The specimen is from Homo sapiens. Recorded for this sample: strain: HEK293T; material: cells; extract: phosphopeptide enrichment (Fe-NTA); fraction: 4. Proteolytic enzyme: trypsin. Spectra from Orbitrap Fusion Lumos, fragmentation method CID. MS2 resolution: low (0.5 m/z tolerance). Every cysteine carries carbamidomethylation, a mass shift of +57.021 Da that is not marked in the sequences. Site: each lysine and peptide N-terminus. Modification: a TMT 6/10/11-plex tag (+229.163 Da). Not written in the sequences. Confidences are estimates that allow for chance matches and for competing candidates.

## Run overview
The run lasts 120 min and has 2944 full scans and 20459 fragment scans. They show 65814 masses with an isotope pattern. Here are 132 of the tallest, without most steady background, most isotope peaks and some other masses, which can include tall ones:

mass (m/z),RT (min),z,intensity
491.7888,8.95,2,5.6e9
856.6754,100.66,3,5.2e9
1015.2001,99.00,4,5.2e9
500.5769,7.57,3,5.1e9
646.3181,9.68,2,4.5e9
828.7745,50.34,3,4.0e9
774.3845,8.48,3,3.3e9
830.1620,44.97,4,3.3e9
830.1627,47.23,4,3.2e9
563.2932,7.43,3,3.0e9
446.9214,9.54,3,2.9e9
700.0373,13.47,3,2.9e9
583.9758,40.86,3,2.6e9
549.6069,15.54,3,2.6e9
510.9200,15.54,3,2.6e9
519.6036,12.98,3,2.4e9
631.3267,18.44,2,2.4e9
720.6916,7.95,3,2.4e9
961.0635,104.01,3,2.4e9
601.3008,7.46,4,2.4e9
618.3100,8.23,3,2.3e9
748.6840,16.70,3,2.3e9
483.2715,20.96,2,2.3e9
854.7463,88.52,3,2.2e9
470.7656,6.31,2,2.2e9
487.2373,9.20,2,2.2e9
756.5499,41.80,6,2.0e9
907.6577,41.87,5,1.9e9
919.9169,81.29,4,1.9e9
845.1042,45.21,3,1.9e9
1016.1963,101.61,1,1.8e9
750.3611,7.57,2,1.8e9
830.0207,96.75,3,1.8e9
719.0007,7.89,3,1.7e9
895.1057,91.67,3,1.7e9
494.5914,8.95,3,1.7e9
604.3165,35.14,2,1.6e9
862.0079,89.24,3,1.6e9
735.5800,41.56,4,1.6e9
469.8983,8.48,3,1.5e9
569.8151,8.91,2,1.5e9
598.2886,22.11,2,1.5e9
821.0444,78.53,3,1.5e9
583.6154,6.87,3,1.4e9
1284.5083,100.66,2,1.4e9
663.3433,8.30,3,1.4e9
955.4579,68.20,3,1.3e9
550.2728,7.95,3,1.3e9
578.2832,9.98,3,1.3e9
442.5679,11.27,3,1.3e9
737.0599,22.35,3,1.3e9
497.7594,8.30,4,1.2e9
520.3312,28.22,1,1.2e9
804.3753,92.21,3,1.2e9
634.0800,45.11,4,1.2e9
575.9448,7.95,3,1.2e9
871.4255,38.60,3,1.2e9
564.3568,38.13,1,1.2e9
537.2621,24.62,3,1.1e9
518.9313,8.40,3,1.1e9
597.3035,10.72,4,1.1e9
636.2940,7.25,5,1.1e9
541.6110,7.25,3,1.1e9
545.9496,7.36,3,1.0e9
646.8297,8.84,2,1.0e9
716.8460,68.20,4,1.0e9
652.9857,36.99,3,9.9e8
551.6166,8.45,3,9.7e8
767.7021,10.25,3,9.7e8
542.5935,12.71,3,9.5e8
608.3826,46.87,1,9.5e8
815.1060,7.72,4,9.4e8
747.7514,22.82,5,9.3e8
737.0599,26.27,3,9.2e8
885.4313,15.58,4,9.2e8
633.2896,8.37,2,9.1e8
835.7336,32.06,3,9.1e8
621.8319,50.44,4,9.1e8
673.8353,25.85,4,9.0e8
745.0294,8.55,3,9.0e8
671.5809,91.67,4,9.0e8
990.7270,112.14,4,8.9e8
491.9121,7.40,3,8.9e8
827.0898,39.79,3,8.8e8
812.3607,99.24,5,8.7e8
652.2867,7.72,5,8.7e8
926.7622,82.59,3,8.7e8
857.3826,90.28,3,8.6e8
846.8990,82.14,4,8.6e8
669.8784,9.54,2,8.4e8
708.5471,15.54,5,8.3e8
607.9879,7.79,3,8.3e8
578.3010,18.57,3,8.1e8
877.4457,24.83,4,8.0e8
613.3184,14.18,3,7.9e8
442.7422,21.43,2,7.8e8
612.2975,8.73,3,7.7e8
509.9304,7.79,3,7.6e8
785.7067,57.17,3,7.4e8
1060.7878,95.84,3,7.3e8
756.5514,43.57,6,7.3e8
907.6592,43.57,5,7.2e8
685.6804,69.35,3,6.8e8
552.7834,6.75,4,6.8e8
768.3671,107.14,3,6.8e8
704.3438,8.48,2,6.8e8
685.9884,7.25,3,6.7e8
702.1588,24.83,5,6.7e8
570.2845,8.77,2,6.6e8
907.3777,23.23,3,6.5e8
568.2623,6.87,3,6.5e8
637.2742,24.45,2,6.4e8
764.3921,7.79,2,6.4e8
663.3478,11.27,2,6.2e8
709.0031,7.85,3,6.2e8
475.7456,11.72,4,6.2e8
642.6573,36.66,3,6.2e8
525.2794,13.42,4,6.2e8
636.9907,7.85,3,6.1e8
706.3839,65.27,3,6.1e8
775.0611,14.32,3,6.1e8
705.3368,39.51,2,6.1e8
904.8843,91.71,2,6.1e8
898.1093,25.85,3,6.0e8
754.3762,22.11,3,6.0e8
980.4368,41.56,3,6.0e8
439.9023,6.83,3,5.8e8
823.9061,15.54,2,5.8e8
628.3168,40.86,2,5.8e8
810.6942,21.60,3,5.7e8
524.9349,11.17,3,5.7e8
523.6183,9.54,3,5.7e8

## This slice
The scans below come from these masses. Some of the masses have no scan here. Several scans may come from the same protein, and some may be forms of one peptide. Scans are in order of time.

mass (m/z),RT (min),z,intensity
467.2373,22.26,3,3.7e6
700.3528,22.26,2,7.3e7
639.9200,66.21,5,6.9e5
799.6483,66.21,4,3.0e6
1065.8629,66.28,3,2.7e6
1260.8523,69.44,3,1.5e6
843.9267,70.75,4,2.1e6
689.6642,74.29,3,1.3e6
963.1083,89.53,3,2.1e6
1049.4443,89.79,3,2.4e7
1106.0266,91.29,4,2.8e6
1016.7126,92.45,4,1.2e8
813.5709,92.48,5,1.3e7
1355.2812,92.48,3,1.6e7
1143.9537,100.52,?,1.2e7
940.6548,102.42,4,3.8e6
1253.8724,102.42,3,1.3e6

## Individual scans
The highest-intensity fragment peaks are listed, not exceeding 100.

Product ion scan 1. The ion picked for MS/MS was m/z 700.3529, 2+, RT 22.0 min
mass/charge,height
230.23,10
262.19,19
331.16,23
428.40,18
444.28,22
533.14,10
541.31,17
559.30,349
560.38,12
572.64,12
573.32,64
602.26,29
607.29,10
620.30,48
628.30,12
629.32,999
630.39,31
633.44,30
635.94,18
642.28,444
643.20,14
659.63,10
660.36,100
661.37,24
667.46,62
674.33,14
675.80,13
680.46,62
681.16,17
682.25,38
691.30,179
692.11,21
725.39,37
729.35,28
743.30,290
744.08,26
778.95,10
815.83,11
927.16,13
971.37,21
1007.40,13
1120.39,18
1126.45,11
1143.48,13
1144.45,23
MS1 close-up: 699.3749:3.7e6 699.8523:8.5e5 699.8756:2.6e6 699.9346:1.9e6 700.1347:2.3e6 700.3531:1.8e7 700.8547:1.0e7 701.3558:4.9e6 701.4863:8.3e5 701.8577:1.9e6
Proposed sequence: TIETS[+79.9663]PSLSR
Assignment confidence: 0.98
From: Fanconi anemia group I protein (FANCI, Q9NVI1)
Ions assigned:
559.30 → y(5)
331.16 → b(1)
573.32 → b(3)
628.30 → y(6)-H3PO4
729.35 → y(7)-H3PO4
971.37 → y(9)-H3PO4
743.30 → b(5)-H3PO4
691.30 → precursor-H2O 2+
560.38 → y(5) M+1

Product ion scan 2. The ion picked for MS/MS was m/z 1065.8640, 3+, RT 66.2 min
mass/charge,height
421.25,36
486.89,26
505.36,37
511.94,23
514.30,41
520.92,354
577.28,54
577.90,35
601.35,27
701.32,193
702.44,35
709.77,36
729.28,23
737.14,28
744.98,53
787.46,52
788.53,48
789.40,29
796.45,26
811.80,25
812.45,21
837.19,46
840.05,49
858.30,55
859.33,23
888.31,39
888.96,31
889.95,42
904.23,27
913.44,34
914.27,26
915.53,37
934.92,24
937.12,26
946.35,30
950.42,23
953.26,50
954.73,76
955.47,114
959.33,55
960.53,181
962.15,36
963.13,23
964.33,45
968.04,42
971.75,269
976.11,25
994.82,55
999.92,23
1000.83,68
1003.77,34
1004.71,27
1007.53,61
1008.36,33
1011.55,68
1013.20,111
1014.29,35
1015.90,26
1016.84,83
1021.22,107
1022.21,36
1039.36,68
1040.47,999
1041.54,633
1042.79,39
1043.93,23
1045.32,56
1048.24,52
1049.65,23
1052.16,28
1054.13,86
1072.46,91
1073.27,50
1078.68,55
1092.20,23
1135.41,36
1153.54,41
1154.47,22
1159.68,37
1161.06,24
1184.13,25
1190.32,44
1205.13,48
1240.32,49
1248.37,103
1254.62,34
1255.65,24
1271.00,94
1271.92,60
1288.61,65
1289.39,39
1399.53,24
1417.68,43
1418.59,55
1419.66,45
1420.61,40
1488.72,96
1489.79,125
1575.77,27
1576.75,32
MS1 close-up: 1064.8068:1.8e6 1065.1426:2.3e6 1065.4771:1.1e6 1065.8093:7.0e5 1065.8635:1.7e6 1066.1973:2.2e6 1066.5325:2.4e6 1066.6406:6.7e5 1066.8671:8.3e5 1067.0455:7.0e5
Proposed sequence: GQVSQETLSEEASS[+79.9663]QATLPNQPVEK
Assignment confidence: 0.85
Close rivals: GQVSQETLSEEAS[+79.9663]SQATLPNQPVEK (prob. 0.10)
Same sequence; the site is what is uncertain.
From: Fanconi anemia group I protein (FANCI, Q9NVI1)
Ions assigned under the best match:
701.32 → y(4)
1040.47 → y(7)
520.92 → y(7) 2+
1153.54 → y(8)
1254.62 → y(9)
889.95 → y(14) 2+
514.30 → b(3)
601.35 → b(4)
729.28 → b(5)
858.30 → b(6)
959.33 → b(7)
1072.46 → b(8)
1288.61 → b(10)
1417.68 → b(11)
1488.72 → b(12)
1575.77 → b(13)
971.75 → b(16) 2+
1248.37 → b(21) 2+
1054.13 → y(17)-NH3 2+
1013.20 → b(17)-H2O 2+ or y(17)-H3PO4 2+
702.44 → y(4) M+1
859.33 → b(6) M+1
1041.54 → y(7) M+1
1073.27 → b(8) M+1
1154.47 → y(8) M+1
1255.65 → y(9) M+1
1576.75 → b(13) M+1

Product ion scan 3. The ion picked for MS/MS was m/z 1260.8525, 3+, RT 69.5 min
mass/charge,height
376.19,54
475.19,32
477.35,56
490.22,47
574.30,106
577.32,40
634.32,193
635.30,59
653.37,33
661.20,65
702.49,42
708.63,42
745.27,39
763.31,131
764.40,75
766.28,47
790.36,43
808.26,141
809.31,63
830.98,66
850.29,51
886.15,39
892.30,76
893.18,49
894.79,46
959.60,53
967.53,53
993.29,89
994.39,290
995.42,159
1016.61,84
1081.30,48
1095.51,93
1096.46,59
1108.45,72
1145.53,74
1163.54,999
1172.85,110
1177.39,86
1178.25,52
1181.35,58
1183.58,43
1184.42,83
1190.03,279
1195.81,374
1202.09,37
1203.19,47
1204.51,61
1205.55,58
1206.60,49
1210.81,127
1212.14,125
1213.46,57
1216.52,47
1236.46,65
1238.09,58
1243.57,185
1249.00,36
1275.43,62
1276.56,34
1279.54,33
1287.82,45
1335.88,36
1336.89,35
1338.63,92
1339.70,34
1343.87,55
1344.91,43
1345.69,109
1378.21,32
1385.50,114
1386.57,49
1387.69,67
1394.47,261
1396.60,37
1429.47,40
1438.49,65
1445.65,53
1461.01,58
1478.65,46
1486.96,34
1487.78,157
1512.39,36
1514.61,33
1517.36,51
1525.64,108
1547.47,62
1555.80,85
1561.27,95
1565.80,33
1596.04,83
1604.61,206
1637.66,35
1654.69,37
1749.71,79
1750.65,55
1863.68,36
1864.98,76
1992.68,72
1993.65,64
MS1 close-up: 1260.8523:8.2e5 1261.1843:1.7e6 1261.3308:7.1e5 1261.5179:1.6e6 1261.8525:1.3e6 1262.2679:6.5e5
Proposed sequence: STGVSFWTQDS[+79.9663]DENEQEQQS[+79.9663]DTEEGSNK
Assignment confidence: 0.98
From: Protein phosphatase 1 regulatory subunit 12A (PPP1R12A, O14974)
Ions assigned:
376.19 → y(1)
490.22 → y(2)
577.32 → y(3)
634.32 → y(4)
763.31 → y(5)
892.30 → y(6)
993.29 → y(7)
1108.45 → y(8)
1275.43 → y(9)
766.28 → y(11) 2+
894.79 → y(13) 2+
1016.61 → y(15) 2+
1279.54 → y(19) 2+
1486.96 → y(22) 2+
475.19 → b(3)
574.30 → b(4)
661.20 → b(5)
808.26 → b(6)
994.39 → b(7)
1095.51 → b(8)
1338.63 → b(10)
1749.71 → b(13)
1863.68 → b(14)
1992.68 → b(15)
1177.39 → y(9)-H3PO4
653.37 → y(10)-H3PO4 2+
967.53 → y(15)-H3PO4 2+
1172.85 → y(18)-H3PO4 2+
790.36 → b(6)-H2O
1204.51 → b(19)-H3PO4 2+
1345.69 → b(21)-H3PO4 2+
1394.47 → b(21) 2+ or y(21) 2+
1604.61 → y(25)-H3PO4 2+ or y(24) 2+
635.30 → y(4) M+1
764.40 → y(5) M+1
809.31 → b(6) M+1
893.18 → y(6) M+1
995.42 → b(7) M+1
1096.46 → b(8) M+1
1178.25 → y(9)-H3PO4 M+1
1276.56 → y(9) M+1
1339.70 → b(10) M+1
1750.65 → b(13) M+1
1993.65 → b(15) M+1

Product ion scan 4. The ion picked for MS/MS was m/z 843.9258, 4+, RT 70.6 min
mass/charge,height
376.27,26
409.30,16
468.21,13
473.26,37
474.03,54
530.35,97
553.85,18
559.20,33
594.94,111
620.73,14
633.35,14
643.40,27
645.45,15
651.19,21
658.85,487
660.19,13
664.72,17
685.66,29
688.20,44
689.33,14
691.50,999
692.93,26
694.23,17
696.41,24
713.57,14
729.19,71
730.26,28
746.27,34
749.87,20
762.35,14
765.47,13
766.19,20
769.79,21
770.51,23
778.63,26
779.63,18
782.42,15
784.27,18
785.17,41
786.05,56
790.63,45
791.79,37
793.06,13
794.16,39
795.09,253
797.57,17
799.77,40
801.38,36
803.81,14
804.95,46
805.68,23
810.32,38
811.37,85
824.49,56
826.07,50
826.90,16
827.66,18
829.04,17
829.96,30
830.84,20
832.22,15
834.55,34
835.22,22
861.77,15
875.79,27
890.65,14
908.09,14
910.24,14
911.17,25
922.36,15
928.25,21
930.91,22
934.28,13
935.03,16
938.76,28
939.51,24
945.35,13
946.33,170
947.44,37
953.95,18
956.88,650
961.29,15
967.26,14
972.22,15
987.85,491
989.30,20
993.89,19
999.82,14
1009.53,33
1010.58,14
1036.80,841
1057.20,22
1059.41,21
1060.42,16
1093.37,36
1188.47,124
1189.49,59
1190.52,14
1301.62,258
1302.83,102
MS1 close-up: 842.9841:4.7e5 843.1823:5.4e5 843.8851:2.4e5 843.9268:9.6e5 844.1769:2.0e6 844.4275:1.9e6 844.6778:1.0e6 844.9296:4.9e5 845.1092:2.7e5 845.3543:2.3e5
Proposed sequence: EAEEEELEIPPQYQAGGS[+79.9663]GIHRPVAK
Assignment confidence: 0.95
From: RRP12-like protein (RRP12, Q5JTH9)
Ions assigned:
376.27 → y(1)
643.40 → y(4)
987.85 → y(16) 2+
1036.80 → y(17) 2+
691.50 → y(17) 3+
559.20 → b(3)
688.20 → b(4)
946.33 → b(6)
1059.41 → b(7)
530.35 → b(7) 2+
1188.47 → b(8)
594.94 → b(8) 2+
1301.62 → b(9)
658.85 → y(17)-H3PO4 3+ or y(16) 3+
689.33 → b(4) M+1
947.44 → b(6) M+1
1060.42 → b(7) M+1
1189.49 → b(8) M+1

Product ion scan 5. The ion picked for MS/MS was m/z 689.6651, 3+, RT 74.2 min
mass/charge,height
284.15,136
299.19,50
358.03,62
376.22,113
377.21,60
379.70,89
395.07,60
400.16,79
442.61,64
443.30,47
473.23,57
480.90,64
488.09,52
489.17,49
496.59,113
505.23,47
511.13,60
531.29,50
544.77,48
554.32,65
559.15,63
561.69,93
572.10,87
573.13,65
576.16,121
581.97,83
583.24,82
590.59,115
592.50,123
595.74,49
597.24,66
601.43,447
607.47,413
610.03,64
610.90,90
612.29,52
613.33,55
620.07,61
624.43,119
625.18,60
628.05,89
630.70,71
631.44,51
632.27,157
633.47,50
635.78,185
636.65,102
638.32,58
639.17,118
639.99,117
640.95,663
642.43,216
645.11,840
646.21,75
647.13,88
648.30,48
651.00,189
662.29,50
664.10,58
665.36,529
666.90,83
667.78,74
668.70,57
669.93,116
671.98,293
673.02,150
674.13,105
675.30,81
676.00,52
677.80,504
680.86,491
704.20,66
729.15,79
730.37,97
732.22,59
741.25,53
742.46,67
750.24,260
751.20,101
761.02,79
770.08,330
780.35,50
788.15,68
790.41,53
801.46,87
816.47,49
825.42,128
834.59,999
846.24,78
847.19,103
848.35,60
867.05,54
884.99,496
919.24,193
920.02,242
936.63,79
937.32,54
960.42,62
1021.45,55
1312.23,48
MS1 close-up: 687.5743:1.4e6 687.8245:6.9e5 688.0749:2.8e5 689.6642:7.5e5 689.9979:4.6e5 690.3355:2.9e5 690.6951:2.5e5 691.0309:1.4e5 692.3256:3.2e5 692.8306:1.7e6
Proposed sequence: SATSSSPGSPLHSLETS[+79.9663]L
Assignment confidence: 0.80
Close rivals: SATSSSPGSPIHSLETS[+79.9663]L (prob. 0.10)
The sequence fits with Ile and with Leu.
From: Plasma membrane calcium-transporting ATPase 1 (ATP2B1, P20020) (or a close relative)
Ions assigned under the best match:
299.19 → y(2)
400.16 → y(3)
729.15 → y(6)
581.97 → y(10) 2+
610.90 → y(11) 2+
576.16 → b(4)
750.24 → b(6)
847.19 → b(7)
496.59 → b(9) 2+
544.77 → b(10) 2+
601.43 → b(11) 2+
669.93 → b(12) 2+
770.08 → b(14) 2+
834.59 → b(15) 2+
884.99 → b(16) 2+
511.13 → y(4)-H2O
561.69 → y(11)-H3PO4 2+
645.11 → b(5)-H2O
732.22 → b(6)-H2O
592.50 → b(11)-H2O 2+
825.42 → b(15)-H2O 2+
919.24 → b(17)-H3PO4 2+
646.21 → b(5)-H2O M+1
751.20 → b(6) M+1
848.35 → b(7) M+1

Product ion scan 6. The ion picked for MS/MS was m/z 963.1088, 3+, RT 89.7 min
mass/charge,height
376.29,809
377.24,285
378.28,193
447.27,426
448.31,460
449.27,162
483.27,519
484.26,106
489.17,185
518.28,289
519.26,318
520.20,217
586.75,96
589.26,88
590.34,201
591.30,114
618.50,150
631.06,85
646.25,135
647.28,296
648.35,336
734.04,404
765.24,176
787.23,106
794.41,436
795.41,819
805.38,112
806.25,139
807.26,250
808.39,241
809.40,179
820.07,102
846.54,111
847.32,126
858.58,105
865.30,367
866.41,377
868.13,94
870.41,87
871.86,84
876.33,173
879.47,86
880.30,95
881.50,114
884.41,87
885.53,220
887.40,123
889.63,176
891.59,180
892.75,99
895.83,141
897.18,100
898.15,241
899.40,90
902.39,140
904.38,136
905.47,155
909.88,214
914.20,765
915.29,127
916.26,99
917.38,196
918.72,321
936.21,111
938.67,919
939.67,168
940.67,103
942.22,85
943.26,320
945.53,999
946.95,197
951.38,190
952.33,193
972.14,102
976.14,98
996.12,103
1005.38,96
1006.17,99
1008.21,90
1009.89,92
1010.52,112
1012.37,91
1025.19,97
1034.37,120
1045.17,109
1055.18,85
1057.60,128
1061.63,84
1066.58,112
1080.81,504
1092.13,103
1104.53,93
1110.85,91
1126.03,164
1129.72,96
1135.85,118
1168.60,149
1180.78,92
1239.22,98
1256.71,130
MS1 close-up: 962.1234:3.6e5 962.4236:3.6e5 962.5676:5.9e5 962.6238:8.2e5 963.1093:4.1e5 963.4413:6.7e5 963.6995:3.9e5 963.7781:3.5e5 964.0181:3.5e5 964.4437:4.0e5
Proposed sequence: GPVPGDLSQTSEDQSLS[+79.9663]DFEISNR
Assignment confidence: 0.45
Close rivals: GPVPGDLSQTSEDQS[+79.9663]LSDFEISNR (prob. 0.20); GPVPGDLSQTS[+79.9663]EDQSLSDFEISNR (prob. 0.15); GPVPGDLS[+79.9663]QTSEDQSLSDFEISNR (prob. 0.05)
Same sequence; the site is what is uncertain.
From: Sorting nexin-29 (SNX29, Q8TEQ0)
Ions assigned under the best match:
376.29 → y(3)
489.17 → y(4)
618.50 → y(5)
765.24 → y(6)
880.30 → y(7)
904.38 → y(15) 2+
1126.03 → y(19) 2+
483.27 → b(3)
865.30 → b(7)
1080.81 → b(9)
1256.71 → b(21) 2+
377.24 → y(3) M+1
484.26 → b(3) M+1

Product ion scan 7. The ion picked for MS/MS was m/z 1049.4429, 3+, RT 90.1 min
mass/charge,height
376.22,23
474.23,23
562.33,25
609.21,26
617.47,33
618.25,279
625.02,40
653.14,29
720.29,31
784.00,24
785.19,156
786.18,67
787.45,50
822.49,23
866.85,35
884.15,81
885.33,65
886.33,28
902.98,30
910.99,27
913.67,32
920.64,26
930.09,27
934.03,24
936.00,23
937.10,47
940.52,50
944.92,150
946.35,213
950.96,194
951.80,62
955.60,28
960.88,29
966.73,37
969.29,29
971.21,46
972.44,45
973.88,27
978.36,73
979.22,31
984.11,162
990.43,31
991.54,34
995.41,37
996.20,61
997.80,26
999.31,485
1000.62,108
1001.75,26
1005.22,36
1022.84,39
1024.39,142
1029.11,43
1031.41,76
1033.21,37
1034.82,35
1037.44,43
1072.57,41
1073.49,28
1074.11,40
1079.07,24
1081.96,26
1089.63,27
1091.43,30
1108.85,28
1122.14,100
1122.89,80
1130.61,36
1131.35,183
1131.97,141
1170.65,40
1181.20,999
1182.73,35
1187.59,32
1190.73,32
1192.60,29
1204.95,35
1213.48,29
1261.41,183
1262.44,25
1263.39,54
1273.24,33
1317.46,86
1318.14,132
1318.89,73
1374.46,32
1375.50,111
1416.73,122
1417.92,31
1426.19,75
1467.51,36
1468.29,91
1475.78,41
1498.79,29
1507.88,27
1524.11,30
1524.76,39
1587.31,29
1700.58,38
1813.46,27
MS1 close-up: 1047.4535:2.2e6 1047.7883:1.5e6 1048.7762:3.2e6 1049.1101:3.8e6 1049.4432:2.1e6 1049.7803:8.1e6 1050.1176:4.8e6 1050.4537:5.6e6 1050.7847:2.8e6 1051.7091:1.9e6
Proposed sequence: unidentified

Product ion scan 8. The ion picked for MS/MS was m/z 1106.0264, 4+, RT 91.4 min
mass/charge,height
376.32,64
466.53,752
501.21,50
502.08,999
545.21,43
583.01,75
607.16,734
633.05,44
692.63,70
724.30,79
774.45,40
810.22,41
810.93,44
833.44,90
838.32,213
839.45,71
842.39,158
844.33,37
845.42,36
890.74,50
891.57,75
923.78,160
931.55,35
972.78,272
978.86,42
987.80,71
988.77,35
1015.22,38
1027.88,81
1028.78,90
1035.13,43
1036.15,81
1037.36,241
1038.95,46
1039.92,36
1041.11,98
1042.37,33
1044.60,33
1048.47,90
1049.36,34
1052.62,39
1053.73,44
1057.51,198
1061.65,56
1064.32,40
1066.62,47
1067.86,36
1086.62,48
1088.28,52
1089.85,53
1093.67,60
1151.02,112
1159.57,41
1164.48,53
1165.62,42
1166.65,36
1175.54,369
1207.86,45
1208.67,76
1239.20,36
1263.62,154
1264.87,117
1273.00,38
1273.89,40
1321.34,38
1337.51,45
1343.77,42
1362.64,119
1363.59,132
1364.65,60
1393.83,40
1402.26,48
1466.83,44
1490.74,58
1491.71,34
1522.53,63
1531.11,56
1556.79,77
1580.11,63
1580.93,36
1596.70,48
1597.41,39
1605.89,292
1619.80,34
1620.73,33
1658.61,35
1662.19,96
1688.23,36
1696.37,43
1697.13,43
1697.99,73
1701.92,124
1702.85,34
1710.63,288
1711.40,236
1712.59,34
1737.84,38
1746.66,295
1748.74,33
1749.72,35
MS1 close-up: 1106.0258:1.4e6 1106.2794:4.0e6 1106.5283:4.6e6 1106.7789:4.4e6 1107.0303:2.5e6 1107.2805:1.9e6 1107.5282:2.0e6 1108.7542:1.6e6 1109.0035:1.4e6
Proposed sequence: YMAENPTAGVVQEEEEDNLEYDS[+79.9663]DGNPIAPTKK
Assignment confidence: 0.98
From: ATP-dependent RNA helicase DDX42 (DDX42, Q86XP3)
Ions assigned:
376.32 → y(1)
931.55 → y(4)
466.53 → y(4) 2+
502.08 → y(5) 2+
607.16 → y(7) 2+
833.44 → y(11) 2+
972.78 → y(13) 2+
1037.36 → y(14) 2+
1151.02 → y(16) 2+
724.30 → b(4)
838.32 → b(5)
1164.48 → b(9)
1263.62 → b(10)
1362.64 → b(11)
1490.74 → b(12)
1619.80 → b(13)
1748.74 → b(14)
1175.54 → b(19) 2+
1710.63 → b(28) 2+
923.78 → y(13)-H3PO4 2+
1044.60 → y(15)-H3PO4 2+
839.45 → b(5) M+1
1165.62 → b(9) M+1
1491.71 → b(12) M+1
1620.73 → b(13) M+1
1749.72 → b(14) M+1

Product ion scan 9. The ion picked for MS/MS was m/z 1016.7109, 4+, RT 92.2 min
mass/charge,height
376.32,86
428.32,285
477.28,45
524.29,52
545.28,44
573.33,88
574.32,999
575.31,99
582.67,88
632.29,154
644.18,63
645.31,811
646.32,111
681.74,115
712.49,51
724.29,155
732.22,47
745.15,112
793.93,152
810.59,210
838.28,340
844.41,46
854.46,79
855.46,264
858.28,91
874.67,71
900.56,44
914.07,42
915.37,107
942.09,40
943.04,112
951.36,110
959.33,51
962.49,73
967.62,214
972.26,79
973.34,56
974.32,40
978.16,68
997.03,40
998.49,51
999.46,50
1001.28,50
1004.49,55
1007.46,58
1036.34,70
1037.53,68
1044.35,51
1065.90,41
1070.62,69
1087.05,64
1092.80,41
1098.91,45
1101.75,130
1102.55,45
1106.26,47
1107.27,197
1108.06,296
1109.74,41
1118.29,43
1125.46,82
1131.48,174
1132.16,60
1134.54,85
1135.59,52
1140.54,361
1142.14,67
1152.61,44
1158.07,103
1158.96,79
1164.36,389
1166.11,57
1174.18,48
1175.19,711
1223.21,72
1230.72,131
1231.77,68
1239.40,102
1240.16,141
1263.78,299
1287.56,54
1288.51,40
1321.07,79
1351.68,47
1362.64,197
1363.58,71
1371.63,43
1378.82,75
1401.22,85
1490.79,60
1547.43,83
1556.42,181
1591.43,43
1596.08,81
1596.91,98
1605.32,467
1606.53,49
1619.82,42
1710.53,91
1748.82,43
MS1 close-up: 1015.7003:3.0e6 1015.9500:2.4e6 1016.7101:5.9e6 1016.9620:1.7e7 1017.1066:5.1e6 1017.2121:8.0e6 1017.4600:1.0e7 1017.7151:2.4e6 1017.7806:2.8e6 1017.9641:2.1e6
Compared with scan 8, this peptide measures about 357.26 Da lighter. Recurring here: scan 8's b(9), b(11), b(12), b(13), b(14), b(19) 2+, b(28) 2+ and y(1). Shifted by that mass, divided by the ion's charge: that scan's y(4) to 574.32 (y(3) here), y(7) 2+ to 428.32 (y(6) 2+ here), y(13) 2+ to 793.93 (y(12) 2+ here), y(14) 2+ to 858.28 (y(13) 2+ here).
Proposed sequence: YMAENPTAGVVQEEEEDNLEYDS[+79.9663]DGNPIAPTK
Assignment confidence: 0.98
From: ATP-dependent RNA helicase DDX42 (DDX42, Q86XP3)
Ions assigned:
376.32 → y(1)
477.28 → y(2)
574.32 → y(3)
645.31 → y(4)
855.46 → y(6)
428.32 → y(6) 2+
793.93 → y(12) 2+
858.28 → y(13) 2+
915.37 → y(14) 2+
1287.56 → y(20) 2+
1351.68 → y(21) 2+
1401.22 → y(22) 2+
524.29 → b(2)
724.29 → b(4)
838.28 → b(5)
1036.34 → b(7)
1164.36 → b(9)
582.67 → b(9) 2+
632.29 → b(10) 2+
1362.64 → b(11)
681.74 → b(11) 2+
1490.79 → b(12)
1619.82 → b(13)
1748.82 → b(14)
1175.19 → b(19) 2+
1239.40 → b(20) 2+
1321.07 → b(21) 2+
1605.32 → b(26) 2+
1710.53 → b(28) 2+
1174.18 → y(19)-H3PO4 2+
1230.72 → b(20)-H2O 2+
1596.08 → b(26)-H2O 2+
575.31 → y(3) M+1
646.32 → y(4) M+1
1363.58 → b(11) M+1

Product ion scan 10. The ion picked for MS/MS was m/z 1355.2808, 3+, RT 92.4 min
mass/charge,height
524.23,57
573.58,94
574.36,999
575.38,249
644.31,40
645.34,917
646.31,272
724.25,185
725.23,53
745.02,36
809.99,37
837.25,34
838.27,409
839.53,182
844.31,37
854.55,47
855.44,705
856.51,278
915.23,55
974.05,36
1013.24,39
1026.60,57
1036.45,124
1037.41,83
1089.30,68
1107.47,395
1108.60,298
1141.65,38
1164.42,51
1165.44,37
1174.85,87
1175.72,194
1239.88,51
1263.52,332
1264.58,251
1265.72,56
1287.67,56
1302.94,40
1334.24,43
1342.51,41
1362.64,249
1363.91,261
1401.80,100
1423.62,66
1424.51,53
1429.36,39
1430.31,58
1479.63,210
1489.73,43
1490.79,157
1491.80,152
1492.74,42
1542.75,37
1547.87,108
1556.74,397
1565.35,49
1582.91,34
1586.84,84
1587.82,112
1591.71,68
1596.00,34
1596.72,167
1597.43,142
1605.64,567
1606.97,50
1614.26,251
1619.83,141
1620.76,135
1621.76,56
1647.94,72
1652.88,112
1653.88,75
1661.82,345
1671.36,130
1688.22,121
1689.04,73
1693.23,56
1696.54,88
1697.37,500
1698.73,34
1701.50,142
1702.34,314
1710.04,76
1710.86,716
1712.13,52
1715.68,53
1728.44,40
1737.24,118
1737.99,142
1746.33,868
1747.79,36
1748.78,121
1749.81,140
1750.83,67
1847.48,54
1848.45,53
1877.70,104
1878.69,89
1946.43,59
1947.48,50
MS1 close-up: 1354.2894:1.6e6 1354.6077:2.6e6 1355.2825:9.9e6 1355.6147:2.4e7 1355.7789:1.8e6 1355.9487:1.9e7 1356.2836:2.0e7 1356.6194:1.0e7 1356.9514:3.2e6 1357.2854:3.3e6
The same neutral mass as scan 9, at another charge and at about the same time. Recurring here: scan 9's b(13), b(14), b(19) 2+, b(26) 2+, y(3), y(4), y(6) and y(20) 2+.
Proposed sequence: YMAENPTAGVVQEEEEDNLEYDS[+79.9663]DGNPIAPTK
Assignment confidence: 0.99
From: ATP-dependent RNA helicase DDX42 (DDX42, Q86XP3)
Ions assigned:
574.36 → y(3)
645.34 → y(4)
855.44 → y(6)
1026.60 → y(8)
1141.65 → y(9)
1423.62 → y(11)
1586.84 → y(12)
1715.68 → y(13)
1287.67 → y(20) 2+
1479.63 → y(24) 2+
524.23 → b(2)
724.25 → b(4)
838.27 → b(5)
1036.45 → b(7)
1107.47 → b(8)
1164.42 → b(9)
1263.52 → b(10)
1362.64 → b(11)
1490.79 → b(12)
1619.83 → b(13)
1748.78 → b(14)
1877.70 → b(15)
1174.85 → b(19) 2+
1547.87 → b(25) 2+
1605.64 → b(26) 2+
745.02 → y(12)-H3PO4 2+
1698.73 → y(13)-NH3
1342.51 → y(21)-H2O 2+
1401.80 → y(23)-H3PO4 2+
1430.31 → y(24)-H3PO4 2+
1696.54 → b(29)-H3PO4 2+
1591.71 → a(13)
575.38 → y(3) M+1
646.31 → y(4) M+1
725.23 → b(4) M+1
856.51 → y(6) M+1
1037.41 → b(7) M+1
1108.60 → b(8) M+1
1165.44 → b(9) M+1
1264.58 → b(10) M+1
1424.51 → y(11) M+1
1491.80 → b(12) M+1
1620.76 → b(13) M+1
1749.81 → b(14) M+1
1878.69 → b(15) M+1

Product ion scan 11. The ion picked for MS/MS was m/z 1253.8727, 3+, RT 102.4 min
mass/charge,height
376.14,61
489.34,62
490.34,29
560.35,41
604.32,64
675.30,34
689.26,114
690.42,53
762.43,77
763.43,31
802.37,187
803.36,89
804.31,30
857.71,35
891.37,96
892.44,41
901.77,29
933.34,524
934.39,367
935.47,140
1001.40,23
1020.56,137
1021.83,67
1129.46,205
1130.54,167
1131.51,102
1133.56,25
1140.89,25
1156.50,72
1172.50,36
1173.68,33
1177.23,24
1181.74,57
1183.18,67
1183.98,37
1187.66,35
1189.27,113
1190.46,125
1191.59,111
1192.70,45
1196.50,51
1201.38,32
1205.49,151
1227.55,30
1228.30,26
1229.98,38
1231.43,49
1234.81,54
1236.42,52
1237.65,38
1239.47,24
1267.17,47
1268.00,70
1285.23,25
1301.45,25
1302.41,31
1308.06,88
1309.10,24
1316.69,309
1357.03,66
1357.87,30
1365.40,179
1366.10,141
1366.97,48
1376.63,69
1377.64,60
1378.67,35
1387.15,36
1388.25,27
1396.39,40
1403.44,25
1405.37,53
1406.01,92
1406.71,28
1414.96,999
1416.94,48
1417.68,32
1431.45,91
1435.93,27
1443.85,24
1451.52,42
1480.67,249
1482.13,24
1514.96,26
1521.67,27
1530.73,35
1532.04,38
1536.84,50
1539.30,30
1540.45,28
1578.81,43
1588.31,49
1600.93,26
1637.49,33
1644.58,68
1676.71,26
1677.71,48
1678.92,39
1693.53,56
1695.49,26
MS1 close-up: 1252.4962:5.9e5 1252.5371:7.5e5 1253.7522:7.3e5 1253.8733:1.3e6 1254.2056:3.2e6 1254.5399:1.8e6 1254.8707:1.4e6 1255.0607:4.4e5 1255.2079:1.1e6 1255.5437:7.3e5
Proposed sequence: QMAELMPVGDNNFS[+79.9663]DS[+79.9663]EEGEGLEESADIK
Assignment confidence: 0.99
From: RE1-silencing transcription factor (REST, Q13127)
Ions assigned:
376.14 → y(1)
489.34 → y(2)
604.32 → y(3)
675.30 → y(4)
762.43 → y(5)
891.37 → y(6)
1020.56 → y(7)
1133.56 → y(8)
1190.46 → y(9)
1376.63 → y(11)
1229.98 → y(19) 2+
1365.40 → y(22) 2+
560.35 → b(3)
689.26 → b(4)
802.37 → b(5)
933.34 → b(6)
1129.46 → b(8)
1301.45 → b(10)
1676.71 → b(13)
1316.69 → y(22)-H3PO4 2+
1236.42 → b(20)-H3PO4 2+
690.42 → b(4) M+1
763.43 → y(5) M+1
803.36 → b(5) M+1
892.44 → y(6) M+1
934.39 → b(6) M+1
1130.54 → b(8) M+1
1191.59 → y(9) M+1
1377.64 → y(11) M+1

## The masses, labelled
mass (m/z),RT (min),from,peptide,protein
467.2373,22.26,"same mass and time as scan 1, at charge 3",TIETS[+79.9663]PSLSR,FANCI
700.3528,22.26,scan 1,TIETS[+79.9663]PSLSR,FANCI
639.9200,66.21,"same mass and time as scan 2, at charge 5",GQVSQETLSEEASS[+79.9663]QATLPNQPVEK (site uncertain),FANCI
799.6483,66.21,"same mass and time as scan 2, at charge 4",GQVSQETLSEEASS[+79.9663]QATLPNQPVEK (site uncertain),FANCI
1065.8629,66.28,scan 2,GQVSQETLSEEASS[+79.9663]QATLPNQPVEK (site uncertain),FANCI
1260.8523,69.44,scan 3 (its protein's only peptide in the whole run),STGVSFWTQDS[+79.9663]DENEQEQQS[+79.9663]DTEEGSNK,PPP1R12A (rests on one peptide)
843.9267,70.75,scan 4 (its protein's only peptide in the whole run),EAEEEELEIPPQYQAGGS[+79.9663]GIHRPVAK,RRP12 (rests on one peptide)
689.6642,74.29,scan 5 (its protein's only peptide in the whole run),SATSSSPGSPLHSLETS[+79.9663]L (I or L uncertain),ATP2B1 (or a close relative) (rests on one peptide)
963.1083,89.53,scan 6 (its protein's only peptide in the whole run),GPVPGDLSQTSEDQSLS[+79.9663]DFEISNR (site uncertain),SNX29 (rests on one peptide)
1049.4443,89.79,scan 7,unassigned,-
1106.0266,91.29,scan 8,YMAENPTAGVVQEEEEDNLEYDS[+79.9663]DGNPIAPTKK,DDX42
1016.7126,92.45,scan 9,YMAENPTAGVVQEEEEDNLEYDS[+79.9663]DGNPIAPTK,DDX42
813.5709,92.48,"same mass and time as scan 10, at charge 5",YMAENPTAGVVQEEEEDNLEYDS[+79.9663]DGNPIAPTK,DDX42
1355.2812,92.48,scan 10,YMAENPTAGVVQEEEEDNLEYDS[+79.9663]DGNPIAPTK,DDX42
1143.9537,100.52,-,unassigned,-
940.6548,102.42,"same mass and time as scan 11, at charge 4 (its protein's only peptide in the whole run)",QMAELMPVGDNNFS[+79.9663]DS[+79.9663]EEGEGLEESADIK,REST (rests on one peptide)
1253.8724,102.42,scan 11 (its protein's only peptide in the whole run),QMAELMPVGDNNFS[+79.9663]DS[+79.9663]EEGEGLEESADIK,REST (rests on one peptide)

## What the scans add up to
- Scans 1 and 2: 2 peptides of Fanconi anemia group I protein (FANCI, Q9NVI1). These scans cover residues 403-412 and 1108-1132 of its 1328 residues.
- Scans 8, 9 and 10: 2 peptides of ATP-dependent RNA helicase DDX42 (DDX42, Q86XP3). These scans cover residues 163-195 of its 938 residues.